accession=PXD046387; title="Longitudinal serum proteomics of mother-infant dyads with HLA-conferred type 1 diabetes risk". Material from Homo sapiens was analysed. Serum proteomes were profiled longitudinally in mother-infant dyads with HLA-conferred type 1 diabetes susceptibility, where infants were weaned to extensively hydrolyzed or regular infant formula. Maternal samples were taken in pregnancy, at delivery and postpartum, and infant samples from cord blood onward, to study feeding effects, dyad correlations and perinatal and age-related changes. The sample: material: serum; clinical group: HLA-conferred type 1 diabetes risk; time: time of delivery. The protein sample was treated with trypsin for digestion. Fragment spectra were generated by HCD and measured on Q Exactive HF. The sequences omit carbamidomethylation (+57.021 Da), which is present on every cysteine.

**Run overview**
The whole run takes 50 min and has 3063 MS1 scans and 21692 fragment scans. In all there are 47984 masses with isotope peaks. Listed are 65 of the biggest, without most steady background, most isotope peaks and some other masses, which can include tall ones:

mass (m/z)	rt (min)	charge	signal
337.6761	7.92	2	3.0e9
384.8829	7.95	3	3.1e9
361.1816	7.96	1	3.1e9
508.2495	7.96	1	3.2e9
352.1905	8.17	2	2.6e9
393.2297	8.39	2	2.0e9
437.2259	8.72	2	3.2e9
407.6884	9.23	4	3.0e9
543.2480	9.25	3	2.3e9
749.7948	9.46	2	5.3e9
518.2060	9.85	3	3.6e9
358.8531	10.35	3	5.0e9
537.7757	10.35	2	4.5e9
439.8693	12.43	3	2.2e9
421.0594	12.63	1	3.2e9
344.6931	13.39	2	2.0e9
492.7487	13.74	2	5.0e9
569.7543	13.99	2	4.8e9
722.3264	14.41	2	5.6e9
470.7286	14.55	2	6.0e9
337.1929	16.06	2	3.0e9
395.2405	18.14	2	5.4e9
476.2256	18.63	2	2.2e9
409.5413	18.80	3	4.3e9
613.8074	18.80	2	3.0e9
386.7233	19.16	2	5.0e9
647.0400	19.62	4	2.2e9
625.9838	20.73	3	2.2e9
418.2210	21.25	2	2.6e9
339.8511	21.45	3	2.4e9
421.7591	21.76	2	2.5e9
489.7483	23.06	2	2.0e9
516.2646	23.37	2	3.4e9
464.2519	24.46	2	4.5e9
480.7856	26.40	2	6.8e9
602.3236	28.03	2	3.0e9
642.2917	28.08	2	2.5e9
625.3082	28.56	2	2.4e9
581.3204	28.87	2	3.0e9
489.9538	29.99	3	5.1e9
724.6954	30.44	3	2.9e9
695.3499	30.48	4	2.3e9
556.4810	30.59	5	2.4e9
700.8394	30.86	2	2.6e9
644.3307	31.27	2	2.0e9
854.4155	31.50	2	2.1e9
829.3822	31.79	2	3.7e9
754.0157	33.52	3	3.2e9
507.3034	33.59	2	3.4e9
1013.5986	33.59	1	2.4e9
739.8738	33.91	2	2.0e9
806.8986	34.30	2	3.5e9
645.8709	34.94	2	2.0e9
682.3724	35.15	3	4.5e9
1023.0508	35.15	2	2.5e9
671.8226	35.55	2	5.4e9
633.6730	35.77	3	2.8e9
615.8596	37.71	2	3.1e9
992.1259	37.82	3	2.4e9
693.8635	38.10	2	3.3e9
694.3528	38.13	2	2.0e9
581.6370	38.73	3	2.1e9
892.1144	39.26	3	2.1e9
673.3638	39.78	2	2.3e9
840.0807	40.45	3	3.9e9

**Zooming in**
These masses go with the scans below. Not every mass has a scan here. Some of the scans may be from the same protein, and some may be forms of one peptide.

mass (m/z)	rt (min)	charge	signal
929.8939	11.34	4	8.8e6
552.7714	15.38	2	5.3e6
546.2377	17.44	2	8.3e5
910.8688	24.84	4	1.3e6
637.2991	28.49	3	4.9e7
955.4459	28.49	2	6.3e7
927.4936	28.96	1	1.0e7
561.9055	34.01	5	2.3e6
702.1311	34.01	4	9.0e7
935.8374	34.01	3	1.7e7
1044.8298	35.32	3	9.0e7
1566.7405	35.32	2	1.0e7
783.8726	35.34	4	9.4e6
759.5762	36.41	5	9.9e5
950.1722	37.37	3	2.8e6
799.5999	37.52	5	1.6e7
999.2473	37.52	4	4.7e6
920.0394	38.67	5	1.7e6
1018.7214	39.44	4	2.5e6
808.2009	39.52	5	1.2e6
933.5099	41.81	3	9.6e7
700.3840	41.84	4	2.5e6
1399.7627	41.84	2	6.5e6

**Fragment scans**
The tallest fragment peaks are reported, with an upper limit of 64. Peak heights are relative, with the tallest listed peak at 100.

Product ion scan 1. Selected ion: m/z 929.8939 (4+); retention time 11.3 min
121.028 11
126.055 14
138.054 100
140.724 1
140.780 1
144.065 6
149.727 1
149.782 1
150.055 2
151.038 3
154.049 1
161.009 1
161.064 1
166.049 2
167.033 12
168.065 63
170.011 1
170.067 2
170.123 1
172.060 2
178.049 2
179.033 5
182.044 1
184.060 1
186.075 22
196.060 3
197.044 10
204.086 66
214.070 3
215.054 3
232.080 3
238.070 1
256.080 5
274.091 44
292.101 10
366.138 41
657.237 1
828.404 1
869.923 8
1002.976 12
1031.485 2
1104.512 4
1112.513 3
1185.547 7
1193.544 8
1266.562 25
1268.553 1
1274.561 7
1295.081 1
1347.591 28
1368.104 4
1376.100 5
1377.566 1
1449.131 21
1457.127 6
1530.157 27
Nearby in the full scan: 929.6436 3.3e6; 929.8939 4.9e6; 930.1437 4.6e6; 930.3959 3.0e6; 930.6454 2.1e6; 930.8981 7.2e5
Peak annotations: nothing assigned
Shortlist: not identified

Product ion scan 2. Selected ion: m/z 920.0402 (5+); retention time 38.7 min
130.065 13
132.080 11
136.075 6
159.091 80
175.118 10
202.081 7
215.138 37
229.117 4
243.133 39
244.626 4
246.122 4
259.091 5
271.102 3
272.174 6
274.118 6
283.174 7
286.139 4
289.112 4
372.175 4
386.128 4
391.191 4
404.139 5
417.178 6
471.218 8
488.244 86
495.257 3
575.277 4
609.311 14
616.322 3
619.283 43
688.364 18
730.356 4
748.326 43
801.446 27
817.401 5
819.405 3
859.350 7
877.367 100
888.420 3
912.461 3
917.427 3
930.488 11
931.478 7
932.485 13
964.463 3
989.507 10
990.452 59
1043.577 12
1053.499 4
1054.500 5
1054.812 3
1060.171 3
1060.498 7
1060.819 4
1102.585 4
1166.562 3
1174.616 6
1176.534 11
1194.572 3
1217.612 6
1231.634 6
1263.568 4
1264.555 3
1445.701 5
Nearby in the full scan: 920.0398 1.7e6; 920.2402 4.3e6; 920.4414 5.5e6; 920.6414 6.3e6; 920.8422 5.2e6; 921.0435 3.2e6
Peak annotations: 136.075 imm(Y), 159.091 imm(W), 175.118 y1, 202.081 int(SN), 215.138 a2, 229.117 int(LD), 243.133 b2, 244.626 y4++, 246.122 int(SW-CO), 259.091 int(EE), 271.102 int(SNS-H2O), 274.118 int(SW), 283.174 int(PGK), 286.139 int(GLD), 289.112 int(SNS), 372.175 int(IEE), 391.191 y3, 404.139 int(DSNS), 417.178 int(MGLD), 471.218 y4-NH3, 488.244 y4, 575.277 int(PGKEY), 616.322 b11++, 619.283 y5, 688.364 int(PGKEYL), 748.326 y6, 817.401 b7, 859.350 y7-H2O, 877.367 y7, 930.488 b8, 990.452 y8, 1043.577 b9, 1174.616 b10, 1176.534 y9, 1231.634 b11, 1263.568 y10
Shortlist:
#1 LEPGKEYLIMGLDGATYDLEGHPQYLLDSNSWIEEMPSER (90%)

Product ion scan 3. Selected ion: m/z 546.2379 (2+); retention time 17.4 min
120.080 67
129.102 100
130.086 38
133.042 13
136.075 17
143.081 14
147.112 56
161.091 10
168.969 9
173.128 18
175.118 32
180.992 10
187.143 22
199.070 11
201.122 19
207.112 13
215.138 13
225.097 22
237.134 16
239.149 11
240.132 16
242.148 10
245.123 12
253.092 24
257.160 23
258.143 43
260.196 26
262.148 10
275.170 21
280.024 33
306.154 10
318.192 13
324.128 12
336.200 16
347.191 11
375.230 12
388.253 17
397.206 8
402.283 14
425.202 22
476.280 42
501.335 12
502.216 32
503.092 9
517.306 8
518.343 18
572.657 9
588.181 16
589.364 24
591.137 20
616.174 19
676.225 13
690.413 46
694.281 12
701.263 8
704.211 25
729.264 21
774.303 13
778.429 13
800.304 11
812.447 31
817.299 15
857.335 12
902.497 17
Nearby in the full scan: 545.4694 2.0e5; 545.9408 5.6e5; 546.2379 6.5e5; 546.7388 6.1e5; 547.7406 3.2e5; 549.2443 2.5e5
Peak annotations: 129.102 y1-H2O, 130.086 y1-NH3, 147.112 y1, 225.097 a2, 253.092 b2, 257.160 y2-H2O, 258.143 y2-NH3, 275.170 y2, 324.128 b3, 388.253 y3, 501.335 y4, 591.137 b5, 676.225 a6, 704.211 b6, 817.299 b7
Shortlist:
#1 DHAVDLIQK, carrying an iron(III) ion in place of three protons (+52.911 Da) at an undetermined site (90%)

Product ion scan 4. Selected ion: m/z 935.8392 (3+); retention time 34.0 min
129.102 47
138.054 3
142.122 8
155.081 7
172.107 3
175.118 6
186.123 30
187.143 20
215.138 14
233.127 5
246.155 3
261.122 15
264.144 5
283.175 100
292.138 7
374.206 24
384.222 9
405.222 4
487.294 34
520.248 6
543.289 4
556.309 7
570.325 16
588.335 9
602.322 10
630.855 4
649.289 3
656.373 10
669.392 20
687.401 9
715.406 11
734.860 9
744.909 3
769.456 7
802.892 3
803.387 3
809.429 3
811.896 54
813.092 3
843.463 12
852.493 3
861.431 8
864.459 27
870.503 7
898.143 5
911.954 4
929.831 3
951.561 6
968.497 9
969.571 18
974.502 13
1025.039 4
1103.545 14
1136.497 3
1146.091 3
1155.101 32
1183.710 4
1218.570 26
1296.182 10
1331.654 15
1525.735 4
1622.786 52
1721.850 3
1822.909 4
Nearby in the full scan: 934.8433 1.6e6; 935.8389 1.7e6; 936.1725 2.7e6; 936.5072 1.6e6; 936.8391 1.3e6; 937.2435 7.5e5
Peak annotations: 155.081 int(PG), 175.118 y1, 186.123 int(GK), 187.143 a2, 215.138 b2, 233.127 int(PY-CO), 246.155 y2, 261.122 int(PY), 283.175 int(PGK), 292.138 int(PGH), 374.206 int(PYI), 384.222 int(TPGK), 405.222 int(PGHL), 487.294 y4, 520.248 int(PGHLD), 543.289 int(PGKPY), 588.335 int(PYILT), 602.322 y5, 649.289 int(PGHLDE), 656.373 int(PGKPYI), 669.392 b13++, 687.401 int(PYILTV), 715.406 y6, 734.860 y12++, 802.892 y14-H2O++, 803.387 y14-NH3++, 811.896 y14++, 843.463 y7, 852.493 b8-H2O, 861.431 y15++, 864.459 y23+++, 870.503 b8, 898.143 y24+++, 911.954 y16++, 929.831 prec-H2O+++, 968.497 y17++, 974.502 y8, 1025.039 y18++, 1103.545 y9, 1146.091 y20-H2O++, 1155.101 y20++, 1183.710 b11, 1218.570 y10, 1296.182 y23++, 1331.654 y11, 1525.735 y13, 1622.786 y14, 1721.850 y15, 1822.909 y16
Shortlist:
#1 ITPGKPYILTVPGHLDEMQLDIQAR (99%)

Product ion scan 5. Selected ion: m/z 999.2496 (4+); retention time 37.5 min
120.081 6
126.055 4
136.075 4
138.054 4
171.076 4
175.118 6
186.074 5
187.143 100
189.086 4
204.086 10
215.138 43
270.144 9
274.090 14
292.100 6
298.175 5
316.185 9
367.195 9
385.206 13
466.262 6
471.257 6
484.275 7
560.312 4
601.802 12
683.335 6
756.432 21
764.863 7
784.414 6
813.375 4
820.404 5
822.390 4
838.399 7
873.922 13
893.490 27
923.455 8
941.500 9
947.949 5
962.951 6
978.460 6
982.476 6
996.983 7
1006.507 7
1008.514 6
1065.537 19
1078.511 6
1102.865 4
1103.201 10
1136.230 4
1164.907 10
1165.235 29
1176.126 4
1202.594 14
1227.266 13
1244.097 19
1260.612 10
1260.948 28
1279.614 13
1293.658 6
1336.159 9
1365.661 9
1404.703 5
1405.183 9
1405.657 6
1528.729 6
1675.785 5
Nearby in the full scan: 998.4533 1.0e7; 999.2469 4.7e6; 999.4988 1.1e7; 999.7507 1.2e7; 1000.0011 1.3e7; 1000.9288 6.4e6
Peak annotations: 120.081 imm(F), 136.075 imm(Y), 171.076 int(TS-H2O), 175.118 y1, 187.143 a2, 189.086 int(TS), 215.138 b2, 298.175 b3-H2O, 316.185 b3, 385.206 b4-H2O, 484.275 b5-H2O, 560.312 y5, 601.802 y11++, 683.335 y12++, 756.432 y7, 764.863 y13++, 838.399 y14++, 873.922 y15++, 893.490 y8, 923.455 y16++, 982.476 y25+++, 996.983 y17++, 1008.514 y9, 1065.537 y10, 1078.511 y18++, 1102.865 y28+++, 1103.201 y28+++ isotope, 1164.907 y30+++, 1165.235 y30+++ isotope, 1202.594 y11, 1244.097 y21++, 1260.612 y33+++, 1260.948 y33+++ isotope, 1279.614 y22++, 1336.159 y23++, 1365.661 y12, 1528.729 y13, 1675.785 y14
Shortlist:
#1 TLTSVSVFVDHHLAPSFYFVAFYYHGDHPVANSLR (99%)

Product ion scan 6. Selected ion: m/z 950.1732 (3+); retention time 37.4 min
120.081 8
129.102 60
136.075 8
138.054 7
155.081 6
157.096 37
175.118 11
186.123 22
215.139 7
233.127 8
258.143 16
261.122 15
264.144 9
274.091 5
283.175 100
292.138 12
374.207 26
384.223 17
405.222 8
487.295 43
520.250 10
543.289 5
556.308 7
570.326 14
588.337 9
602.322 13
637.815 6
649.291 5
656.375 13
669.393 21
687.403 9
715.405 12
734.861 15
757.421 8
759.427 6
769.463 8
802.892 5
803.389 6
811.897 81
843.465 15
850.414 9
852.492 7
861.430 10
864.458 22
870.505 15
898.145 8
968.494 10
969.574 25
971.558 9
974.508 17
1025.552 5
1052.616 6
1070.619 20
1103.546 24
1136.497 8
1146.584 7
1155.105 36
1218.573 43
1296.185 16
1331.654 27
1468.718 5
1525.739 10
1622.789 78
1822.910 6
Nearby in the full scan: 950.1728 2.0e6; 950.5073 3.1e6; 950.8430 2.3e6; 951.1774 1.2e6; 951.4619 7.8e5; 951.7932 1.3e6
Compared with scan 4, the neutral mass is about 43.00 Da heavier. Shared peaks include that scan's y14, y14++, y15++, y16, y17++, y20++, y23++ and y23+++. Moved by the same mass: scan 4's b2 to 258.143.
Peak annotations: 129.102 a1, 136.075 imm(Y), 155.081 int(PG), 157.096 b1, 175.118 y1, 186.123 int(GK), 215.139 int(LT), 233.127 int(PY-CO), 258.143 b2, 261.122 int(PY), 283.175 int(PGK), 292.138 int(PGH), 374.207 int(PYI), 384.223 int(TPGK), 405.222 int(PGHL), 487.295 y4, 520.250 int(PGHLD), 543.289 int(PGKPY), 588.337 int(PYILT), 602.322 y5, 649.291 int(PGHLDE), 656.375 int(PGKPYI), 687.403 int(PYILTV), 715.405 y6, 734.861 y12++, 759.427 b14++, 802.892 y14-H2O++, 803.389 y14-NH3++, 811.897 y14++, 843.465 y7, 861.430 y15++, 864.458 y23+++, 968.494 y17++, 974.508 y8, 1103.546 y9, 1146.584 y20-NH3++, 1155.105 y20++, 1218.573 y10, 1296.185 y23++, 1331.654 y11, 1468.718 y12, 1525.739 y13, 1622.789 y14, 1822.910 y16
Shortlist:
#1 [Carbamyl]-ITPGKPYILTVPGHLDEMQLDIQAR (90%)

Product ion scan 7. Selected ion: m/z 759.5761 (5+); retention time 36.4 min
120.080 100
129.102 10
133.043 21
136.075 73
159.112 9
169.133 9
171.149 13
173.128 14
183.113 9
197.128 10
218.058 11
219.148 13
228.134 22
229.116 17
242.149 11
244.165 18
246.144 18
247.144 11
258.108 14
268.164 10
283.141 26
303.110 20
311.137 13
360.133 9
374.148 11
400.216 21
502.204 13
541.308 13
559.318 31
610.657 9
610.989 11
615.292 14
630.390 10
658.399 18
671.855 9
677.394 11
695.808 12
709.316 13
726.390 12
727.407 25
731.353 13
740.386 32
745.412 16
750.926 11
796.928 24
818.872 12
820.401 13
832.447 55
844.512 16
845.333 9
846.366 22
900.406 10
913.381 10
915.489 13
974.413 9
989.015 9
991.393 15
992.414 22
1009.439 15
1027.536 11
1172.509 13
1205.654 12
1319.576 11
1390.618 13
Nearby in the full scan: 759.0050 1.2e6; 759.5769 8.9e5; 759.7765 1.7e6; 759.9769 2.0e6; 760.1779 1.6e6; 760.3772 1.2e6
Peak annotations: 120.080 imm(F), 136.075 imm(Y), 169.133 int(PV-CO), 197.128 int(PV), 219.148 int(VF-CO), 228.134 b4-NH3++, 247.144 int(VF), 268.164 int(PVA), 283.141 int(FY-CO), 311.137 int(FY), 400.216 y4, 541.308 b5-H2O, 559.318 b5, 671.855 b12++, 695.808 y12++, 709.316 y7, 727.407 b7-H2O, 740.386 b13++, 745.412 b7, 796.928 b14++, 818.872 y14++, 832.447 b15++, 900.406 y15++, 915.489 b17-H2O++, 989.015 b18-H2O++, 992.414 y9-NH3, 1009.439 y9, 1172.509 y10, 1205.654 b11, 1319.576 y11, 1390.618 y12
Shortlist:
#1 RTLTSVSVFVDHHLAPSFYFVAFYYHGDHPVAN (99%)

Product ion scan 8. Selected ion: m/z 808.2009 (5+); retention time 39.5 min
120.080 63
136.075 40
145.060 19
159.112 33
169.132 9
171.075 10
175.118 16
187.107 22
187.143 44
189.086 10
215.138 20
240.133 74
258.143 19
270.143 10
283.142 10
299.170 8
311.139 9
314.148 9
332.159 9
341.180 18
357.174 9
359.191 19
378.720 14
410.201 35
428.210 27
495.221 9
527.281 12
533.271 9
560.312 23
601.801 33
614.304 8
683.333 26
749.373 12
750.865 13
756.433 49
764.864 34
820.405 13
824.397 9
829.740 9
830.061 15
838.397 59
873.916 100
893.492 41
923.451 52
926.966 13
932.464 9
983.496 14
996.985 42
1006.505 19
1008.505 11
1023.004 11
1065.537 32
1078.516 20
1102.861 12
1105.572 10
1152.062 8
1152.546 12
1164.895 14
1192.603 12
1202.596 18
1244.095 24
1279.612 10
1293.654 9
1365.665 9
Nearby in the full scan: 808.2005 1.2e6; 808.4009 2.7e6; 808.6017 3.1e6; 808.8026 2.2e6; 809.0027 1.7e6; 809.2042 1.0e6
Against scan 5, this peptide measures about 43.00 Da heavier. Shared peaks include scan 5's y15++, y16++, y17++, y18++, y21++, y22++, y28+++ and y30+++. Shifted by that mass: that scan's b2 to 258.143, b3 to 359.191.
Peak annotations: 120.080 imm(F), 136.075 imm(Y), 145.060 b1, 159.112 int(SV-CO), 171.075 int(TS-H2O), 175.118 y1, 187.107 int(SV), 187.143 int(LT-CO), 189.086 int(TS), 215.138 int(LT), 240.133 b2-H2O, 258.143 b2, 283.142 int(FY-CO), 311.139 int(FY), 314.148 int(PSF-H2O), 332.159 int(PSF), 341.180 b3-H2O, 359.191 b3, 378.720 y7++, 428.210 b4-H2O, 495.221 int(PSFY), 527.281 b5-H2O, 533.271 y10++, 560.312 y5, 601.801 y11++, 683.333 y12++, 756.433 y7, 764.864 y13++, 838.397 y14++, 873.916 y15++, 893.492 y8, 923.451 y16++, 932.464 b17-H2O++, 996.985 y17++, 1023.004 b18++, 1065.537 y10, 1078.516 y18++, 1102.861 y28+++, 1164.895 y30+++, 1202.596 y11, 1244.095 y21++, 1279.612 y22++, 1365.665 y12
Shortlist:
#1 [Carbamyl]-TLTSVSVFVDHHLAPSFYFVAFYYHGDHPVANSLR (90%)

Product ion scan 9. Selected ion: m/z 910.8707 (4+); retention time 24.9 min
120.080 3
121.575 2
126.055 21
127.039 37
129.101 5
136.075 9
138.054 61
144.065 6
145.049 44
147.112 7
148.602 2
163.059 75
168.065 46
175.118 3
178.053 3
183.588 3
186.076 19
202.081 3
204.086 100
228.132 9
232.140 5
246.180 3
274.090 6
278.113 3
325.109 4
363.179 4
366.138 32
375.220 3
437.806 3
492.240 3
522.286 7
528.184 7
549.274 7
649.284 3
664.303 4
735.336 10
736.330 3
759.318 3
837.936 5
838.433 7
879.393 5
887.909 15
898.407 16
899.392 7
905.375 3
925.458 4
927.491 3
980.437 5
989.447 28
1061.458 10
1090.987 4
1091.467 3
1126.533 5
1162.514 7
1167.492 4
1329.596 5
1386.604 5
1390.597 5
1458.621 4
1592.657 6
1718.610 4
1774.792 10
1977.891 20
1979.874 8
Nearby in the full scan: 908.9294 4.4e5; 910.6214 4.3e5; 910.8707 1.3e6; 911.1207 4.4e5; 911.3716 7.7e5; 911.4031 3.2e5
Peak annotations: 120.080 imm(F), 129.101 y1-H2O, 138.054 oxonium HexNAc fragment, 144.065 oxonium HexNAc fragment, 147.112 y1, 168.065 oxonium HexNAc-2H2O, 186.076 oxonium HexNAc-H2O, 202.081 int(SN), 204.086 oxonium HexNAc, 246.180 y2, 366.138 oxonium HexHexNAc, 375.220 y3, 522.286 y4, 528.184 oxonium Hex2HexNAc, 649.284 b6, 838.433 y7, 887.909 Y0++, 925.458 y8, 989.447 Y1++, 1090.987 Y2++, 1126.533 y10, 1774.792 Y0, 1977.891 Y1
Shortlist:
#1 FSDGLESNSSTQFEVK, glycosylated (about 1865 Da of glycan, composition uncertain), taking the precursor as the M+1 isotope peak (90%)

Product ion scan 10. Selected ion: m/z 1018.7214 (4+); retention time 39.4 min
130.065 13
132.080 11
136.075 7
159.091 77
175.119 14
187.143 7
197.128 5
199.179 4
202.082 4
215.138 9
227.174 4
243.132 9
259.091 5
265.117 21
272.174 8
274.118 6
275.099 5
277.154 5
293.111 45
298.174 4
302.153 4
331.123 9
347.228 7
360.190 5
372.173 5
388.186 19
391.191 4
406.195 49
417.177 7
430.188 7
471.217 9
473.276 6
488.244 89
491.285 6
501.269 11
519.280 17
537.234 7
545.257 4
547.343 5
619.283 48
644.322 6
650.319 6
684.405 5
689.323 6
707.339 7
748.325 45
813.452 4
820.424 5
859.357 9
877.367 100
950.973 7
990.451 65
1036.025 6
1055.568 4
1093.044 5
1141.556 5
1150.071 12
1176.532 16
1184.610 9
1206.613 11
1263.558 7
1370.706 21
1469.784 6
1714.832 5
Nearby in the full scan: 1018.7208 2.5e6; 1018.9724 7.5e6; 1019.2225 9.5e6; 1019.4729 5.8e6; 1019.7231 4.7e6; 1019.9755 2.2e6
Compared with scan 2, the neutral mass is about 524.31 Da lighter. Recurring here: that scan's y3, y4, y5, y6, y7, y8, y9 and y10. Shifted by that mass: scan 2's b9 to 519.280 (b4 here), b10 to 650.319 (b5 here), b11 to 707.339 (b6 here).
Peak annotations: 136.075 imm(Y), 159.091 imm(W), 175.119 y1, 199.179 int(LI-CO), 202.082 int(SN), 215.138 int(LE-CO), 227.174 int(LI), 243.132 int(LE), 259.091 int(EE), 265.117 a2, 274.118 int(SW), 275.099 b2-H2O, 277.154 int(YL), 293.111 b2, 302.153 int(IMG), 372.173 int(IEE), 388.186 b3-H2O, 391.191 y3, 406.195 b3, 417.177 int(MGLD), 430.188 int(LDSN), 471.217 y4-NH3, 488.244 y4, 491.285 a4, 501.269 b4-H2O, 519.280 b4, 619.283 y5, 650.319 b5, 689.323 b6-H2O, 707.339 b6, 748.325 y6, 820.424 b7, 859.357 y7-H2O, 877.367 y7, 990.451 y8, 1176.532 y9, 1263.558 y10
Shortlist:
#1 EYLIMGLDGATYDLEGHPQYLLDSNSWIEEMPSER (90%)

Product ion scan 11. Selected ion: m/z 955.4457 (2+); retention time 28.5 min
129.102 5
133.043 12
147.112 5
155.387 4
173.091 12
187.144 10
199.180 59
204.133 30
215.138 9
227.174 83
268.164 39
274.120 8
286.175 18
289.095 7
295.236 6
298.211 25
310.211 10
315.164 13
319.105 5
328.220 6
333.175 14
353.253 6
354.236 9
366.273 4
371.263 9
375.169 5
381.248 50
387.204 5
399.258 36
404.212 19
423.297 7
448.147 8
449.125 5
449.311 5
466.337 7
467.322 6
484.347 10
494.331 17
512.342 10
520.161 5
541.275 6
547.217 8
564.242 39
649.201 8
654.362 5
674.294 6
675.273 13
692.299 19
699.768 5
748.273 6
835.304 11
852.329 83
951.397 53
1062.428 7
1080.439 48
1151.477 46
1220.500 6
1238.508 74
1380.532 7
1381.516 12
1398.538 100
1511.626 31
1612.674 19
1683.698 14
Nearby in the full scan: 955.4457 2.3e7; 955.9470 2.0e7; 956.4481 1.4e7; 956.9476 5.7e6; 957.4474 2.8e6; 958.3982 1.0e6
Peak annotations: 129.102 y1-H2O, 133.043 imm(C(cam)), 147.112 y1, 173.091 int(AT), 187.144 int(TL-CO), 199.180 a2, 204.133 y2, 215.138 int(TL), 227.174 b2, 268.164 int(LAT-H2O), 274.120 int(LC), 286.175 int(LAT), 289.095 int(CQ), 298.211 b3, 315.164 y3-H2O, 319.105 int(CSA), 333.175 y3, 371.263 a4, 375.169 int(TLC), 381.248 b4-H2O, 399.258 b4, 404.212 y4, 448.147 int(CSAE), 449.125 int(CQC), 484.347 a5, 494.331 b5-H2O, 512.342 b5, 520.161 int(CQCA), 547.217 y5-NH3, 564.242 y5, 654.362 b6-H2O, 674.294 y6-H2O, 675.273 y6-NH3, 692.299 y6, 699.768 y12++, 835.304 y7-NH3, 852.329 y7, 951.397 y8, 1062.428 y9-H2O, 1080.439 y9, 1151.477 y10, 1220.500 y11-H2O, 1238.508 y11, 1380.532 y12-H2O, 1381.516 y12-NH3, 1398.538 y12, 1511.626 y13, 1612.674 y14, 1683.698 y15
Shortlist:
#1 LLATLCSAEVCQCAEGK (99%)

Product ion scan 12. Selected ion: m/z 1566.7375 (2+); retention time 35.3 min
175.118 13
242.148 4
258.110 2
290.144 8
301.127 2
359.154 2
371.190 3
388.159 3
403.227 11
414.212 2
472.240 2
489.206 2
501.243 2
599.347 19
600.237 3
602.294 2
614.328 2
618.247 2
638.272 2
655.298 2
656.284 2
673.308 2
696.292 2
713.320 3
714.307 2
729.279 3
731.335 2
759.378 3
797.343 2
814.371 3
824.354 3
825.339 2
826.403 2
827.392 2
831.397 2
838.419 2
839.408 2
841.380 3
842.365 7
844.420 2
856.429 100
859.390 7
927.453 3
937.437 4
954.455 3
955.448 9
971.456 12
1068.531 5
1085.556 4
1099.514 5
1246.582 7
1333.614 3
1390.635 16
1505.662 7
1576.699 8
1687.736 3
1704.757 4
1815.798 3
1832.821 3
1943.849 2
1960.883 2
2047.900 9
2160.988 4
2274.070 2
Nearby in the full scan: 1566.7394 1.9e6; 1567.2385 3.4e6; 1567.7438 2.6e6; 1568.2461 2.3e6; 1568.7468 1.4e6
Peak annotations: 175.118 y1, 242.148 b2, 290.144 y2, 301.127 int(NW), 359.154 int(QET), 371.190 b3, 388.159 int(SNW), 403.227 y3, 414.212 int(NWL), 472.240 b4, 489.206 int(TSNW), 501.243 int(SNWL), 599.347 y5, 655.298 b6-H2O, 656.284 b6-NH3, 673.308 b6, 759.378 y6, 831.397 a7, 838.419 y7-H2O, 839.408 y7-NH3, 841.380 b7-H2O, 842.365 b7-NH3, 856.429 y7, 859.390 b7, 954.455 b8-H2O, 955.448 b8-NH3, 971.456 y8, 1068.531 b9-NH3, 1085.556 b9, 1099.514 y9, 1246.582 y10, 1333.614 y11, 1390.635 y12, 1505.662 y13, 1576.699 y14, 1687.736 y15-NH3, 1704.757 y15, 1815.798 y16-NH3, 1832.821 y16, 1943.849 y17-NH3, 1960.883 y17, 2047.900 y18, 2160.988 y19, 2274.070 y20
Shortlist:
#1 LQETSNWLLSQQQADGSFQDPCPVLDR (99%)

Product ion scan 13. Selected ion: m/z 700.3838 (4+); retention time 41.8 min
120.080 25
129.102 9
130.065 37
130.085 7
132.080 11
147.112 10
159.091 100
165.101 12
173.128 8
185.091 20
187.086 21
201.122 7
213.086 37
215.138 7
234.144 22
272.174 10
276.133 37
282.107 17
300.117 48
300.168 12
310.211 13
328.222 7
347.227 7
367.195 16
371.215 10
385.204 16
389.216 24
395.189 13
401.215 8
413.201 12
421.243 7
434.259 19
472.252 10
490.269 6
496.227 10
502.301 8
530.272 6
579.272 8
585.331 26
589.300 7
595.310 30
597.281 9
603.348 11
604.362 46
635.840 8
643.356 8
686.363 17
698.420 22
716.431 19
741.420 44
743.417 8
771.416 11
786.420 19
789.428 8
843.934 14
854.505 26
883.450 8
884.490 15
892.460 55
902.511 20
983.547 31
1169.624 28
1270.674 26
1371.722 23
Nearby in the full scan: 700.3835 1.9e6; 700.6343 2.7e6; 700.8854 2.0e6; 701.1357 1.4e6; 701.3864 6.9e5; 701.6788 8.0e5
Peak annotations: 120.080 imm(F), 129.102 y1-H2O, 130.085 y1-NH3, 147.112 y1, 159.091 imm(W), 173.128 int(SL-CO), 185.091 int(PD-CO), 201.122 int(SL), 213.086 int(PD), 215.138 int(LT), 234.144 y2, 272.174 int(LW-CO), 276.133 b2, 282.107 int(PDS-H2O), 300.117 int(PDS), 300.168 int(LW), 310.211 int(ILT-H2O), 328.222 int(ILT), 347.227 y3, 371.215 y7++, 389.216 b3, 401.215 int(TLW), 413.201 int(LPDS), 434.259 y4, 502.301 b4, 585.331 b5-H2O, 595.310 y16+++, 603.348 b5, 604.362 y6, 635.840 y11++, 686.363 y12++, 698.420 b6-H2O, 716.431 b6, 741.420 y7, 786.420 y14++, 843.934 y15++, 854.505 y8, 883.450 y16-H2O++, 884.490 y23+++, 892.460 y16++, 902.511 b7, 983.547 y9, 1169.624 y10, 1270.674 y11, 1371.722 y12
Shortlist:
#1 FQILTLWLPDSLTTWEIHGLSLSK (99%)

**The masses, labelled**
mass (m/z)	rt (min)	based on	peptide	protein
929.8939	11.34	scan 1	unlabelled	-
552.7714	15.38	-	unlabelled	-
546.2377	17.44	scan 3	DHAVDLIQK with an iron(III) ion in place of three protons (+52.911 Da); the site is not settled	C4A (or a close relative)
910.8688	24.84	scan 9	FSDGLESNSSTQFEVK with an N-glycan of about 1865 Da, composition not settled, taking the precursor as the M+1 isotope peak	C4A (or a close relative)
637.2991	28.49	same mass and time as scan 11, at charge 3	LLATLCSAEVCQCAEGK	C4A (or a close relative)
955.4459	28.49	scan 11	LLATLCSAEVCQCAEGK	C4A (or a close relative)
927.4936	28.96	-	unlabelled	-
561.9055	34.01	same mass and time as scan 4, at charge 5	ITPGKPYILTVPGHLDEMQLDIQAR	C4A (or a close relative)
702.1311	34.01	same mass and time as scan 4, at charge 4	ITPGKPYILTVPGHLDEMQLDIQAR	C4A (or a close relative)
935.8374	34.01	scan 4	ITPGKPYILTVPGHLDEMQLDIQAR	C4A (or a close relative)
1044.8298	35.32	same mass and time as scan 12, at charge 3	LQETSNWLLSQQQADGSFQDPCPVLDR	C4A
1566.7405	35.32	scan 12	LQETSNWLLSQQQADGSFQDPCPVLDR	C4A
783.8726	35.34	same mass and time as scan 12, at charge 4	LQETSNWLLSQQQADGSFQDPCPVLDR	C4A
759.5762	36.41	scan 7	RTLTSVSVFVDHHLAPSFYFVAFYYHGDHPVAN	C4A (or a close relative)
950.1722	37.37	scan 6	[Carbamyl]-ITPGKPYILTVPGHLDEMQLDIQAR	C4A (or a close relative)
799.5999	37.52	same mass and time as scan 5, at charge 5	TLTSVSVFVDHHLAPSFYFVAFYYHGDHPVANSLR	C4A (or a close relative)
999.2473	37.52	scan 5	TLTSVSVFVDHHLAPSFYFVAFYYHGDHPVANSLR	C4A (or a close relative)
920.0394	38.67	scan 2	LEPGKEYLIMGLDGATYDLEGHPQYLLDSNSWIEEMPSER	C4A (or a close relative)
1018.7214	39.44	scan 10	EYLIMGLDGATYDLEGHPQYLLDSNSWIEEMPSER	C4A (or a close relative)
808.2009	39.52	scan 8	[Carbamyl]-TLTSVSVFVDHHLAPSFYFVAFYYHGDHPVANSLR	C4A (or a close relative)
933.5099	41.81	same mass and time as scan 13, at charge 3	FQILTLWLPDSLTTWEIHGLSLSK	C4A (or a close relative)
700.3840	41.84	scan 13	FQILTLWLPDSLTTWEIHGLSLSK	C4A (or a close relative)
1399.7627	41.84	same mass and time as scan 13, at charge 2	FQILTLWLPDSLTTWEIHGLSLSK	C4A (or a close relative)

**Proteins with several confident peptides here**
- Scans 2, 3, 4, 5, 6, 7, 8, 9, 10, 11, 12 and 13: 10 peptides of Complement C4-A (C4A, P0C0L4). These scans cover residues 219-234, 245-269, 524-559, 792-815, 1043-1051, 1100-1126, 1578-1594 and 1677-1716 of its 1744 residues. 9 of the peptides could also come from a close relative.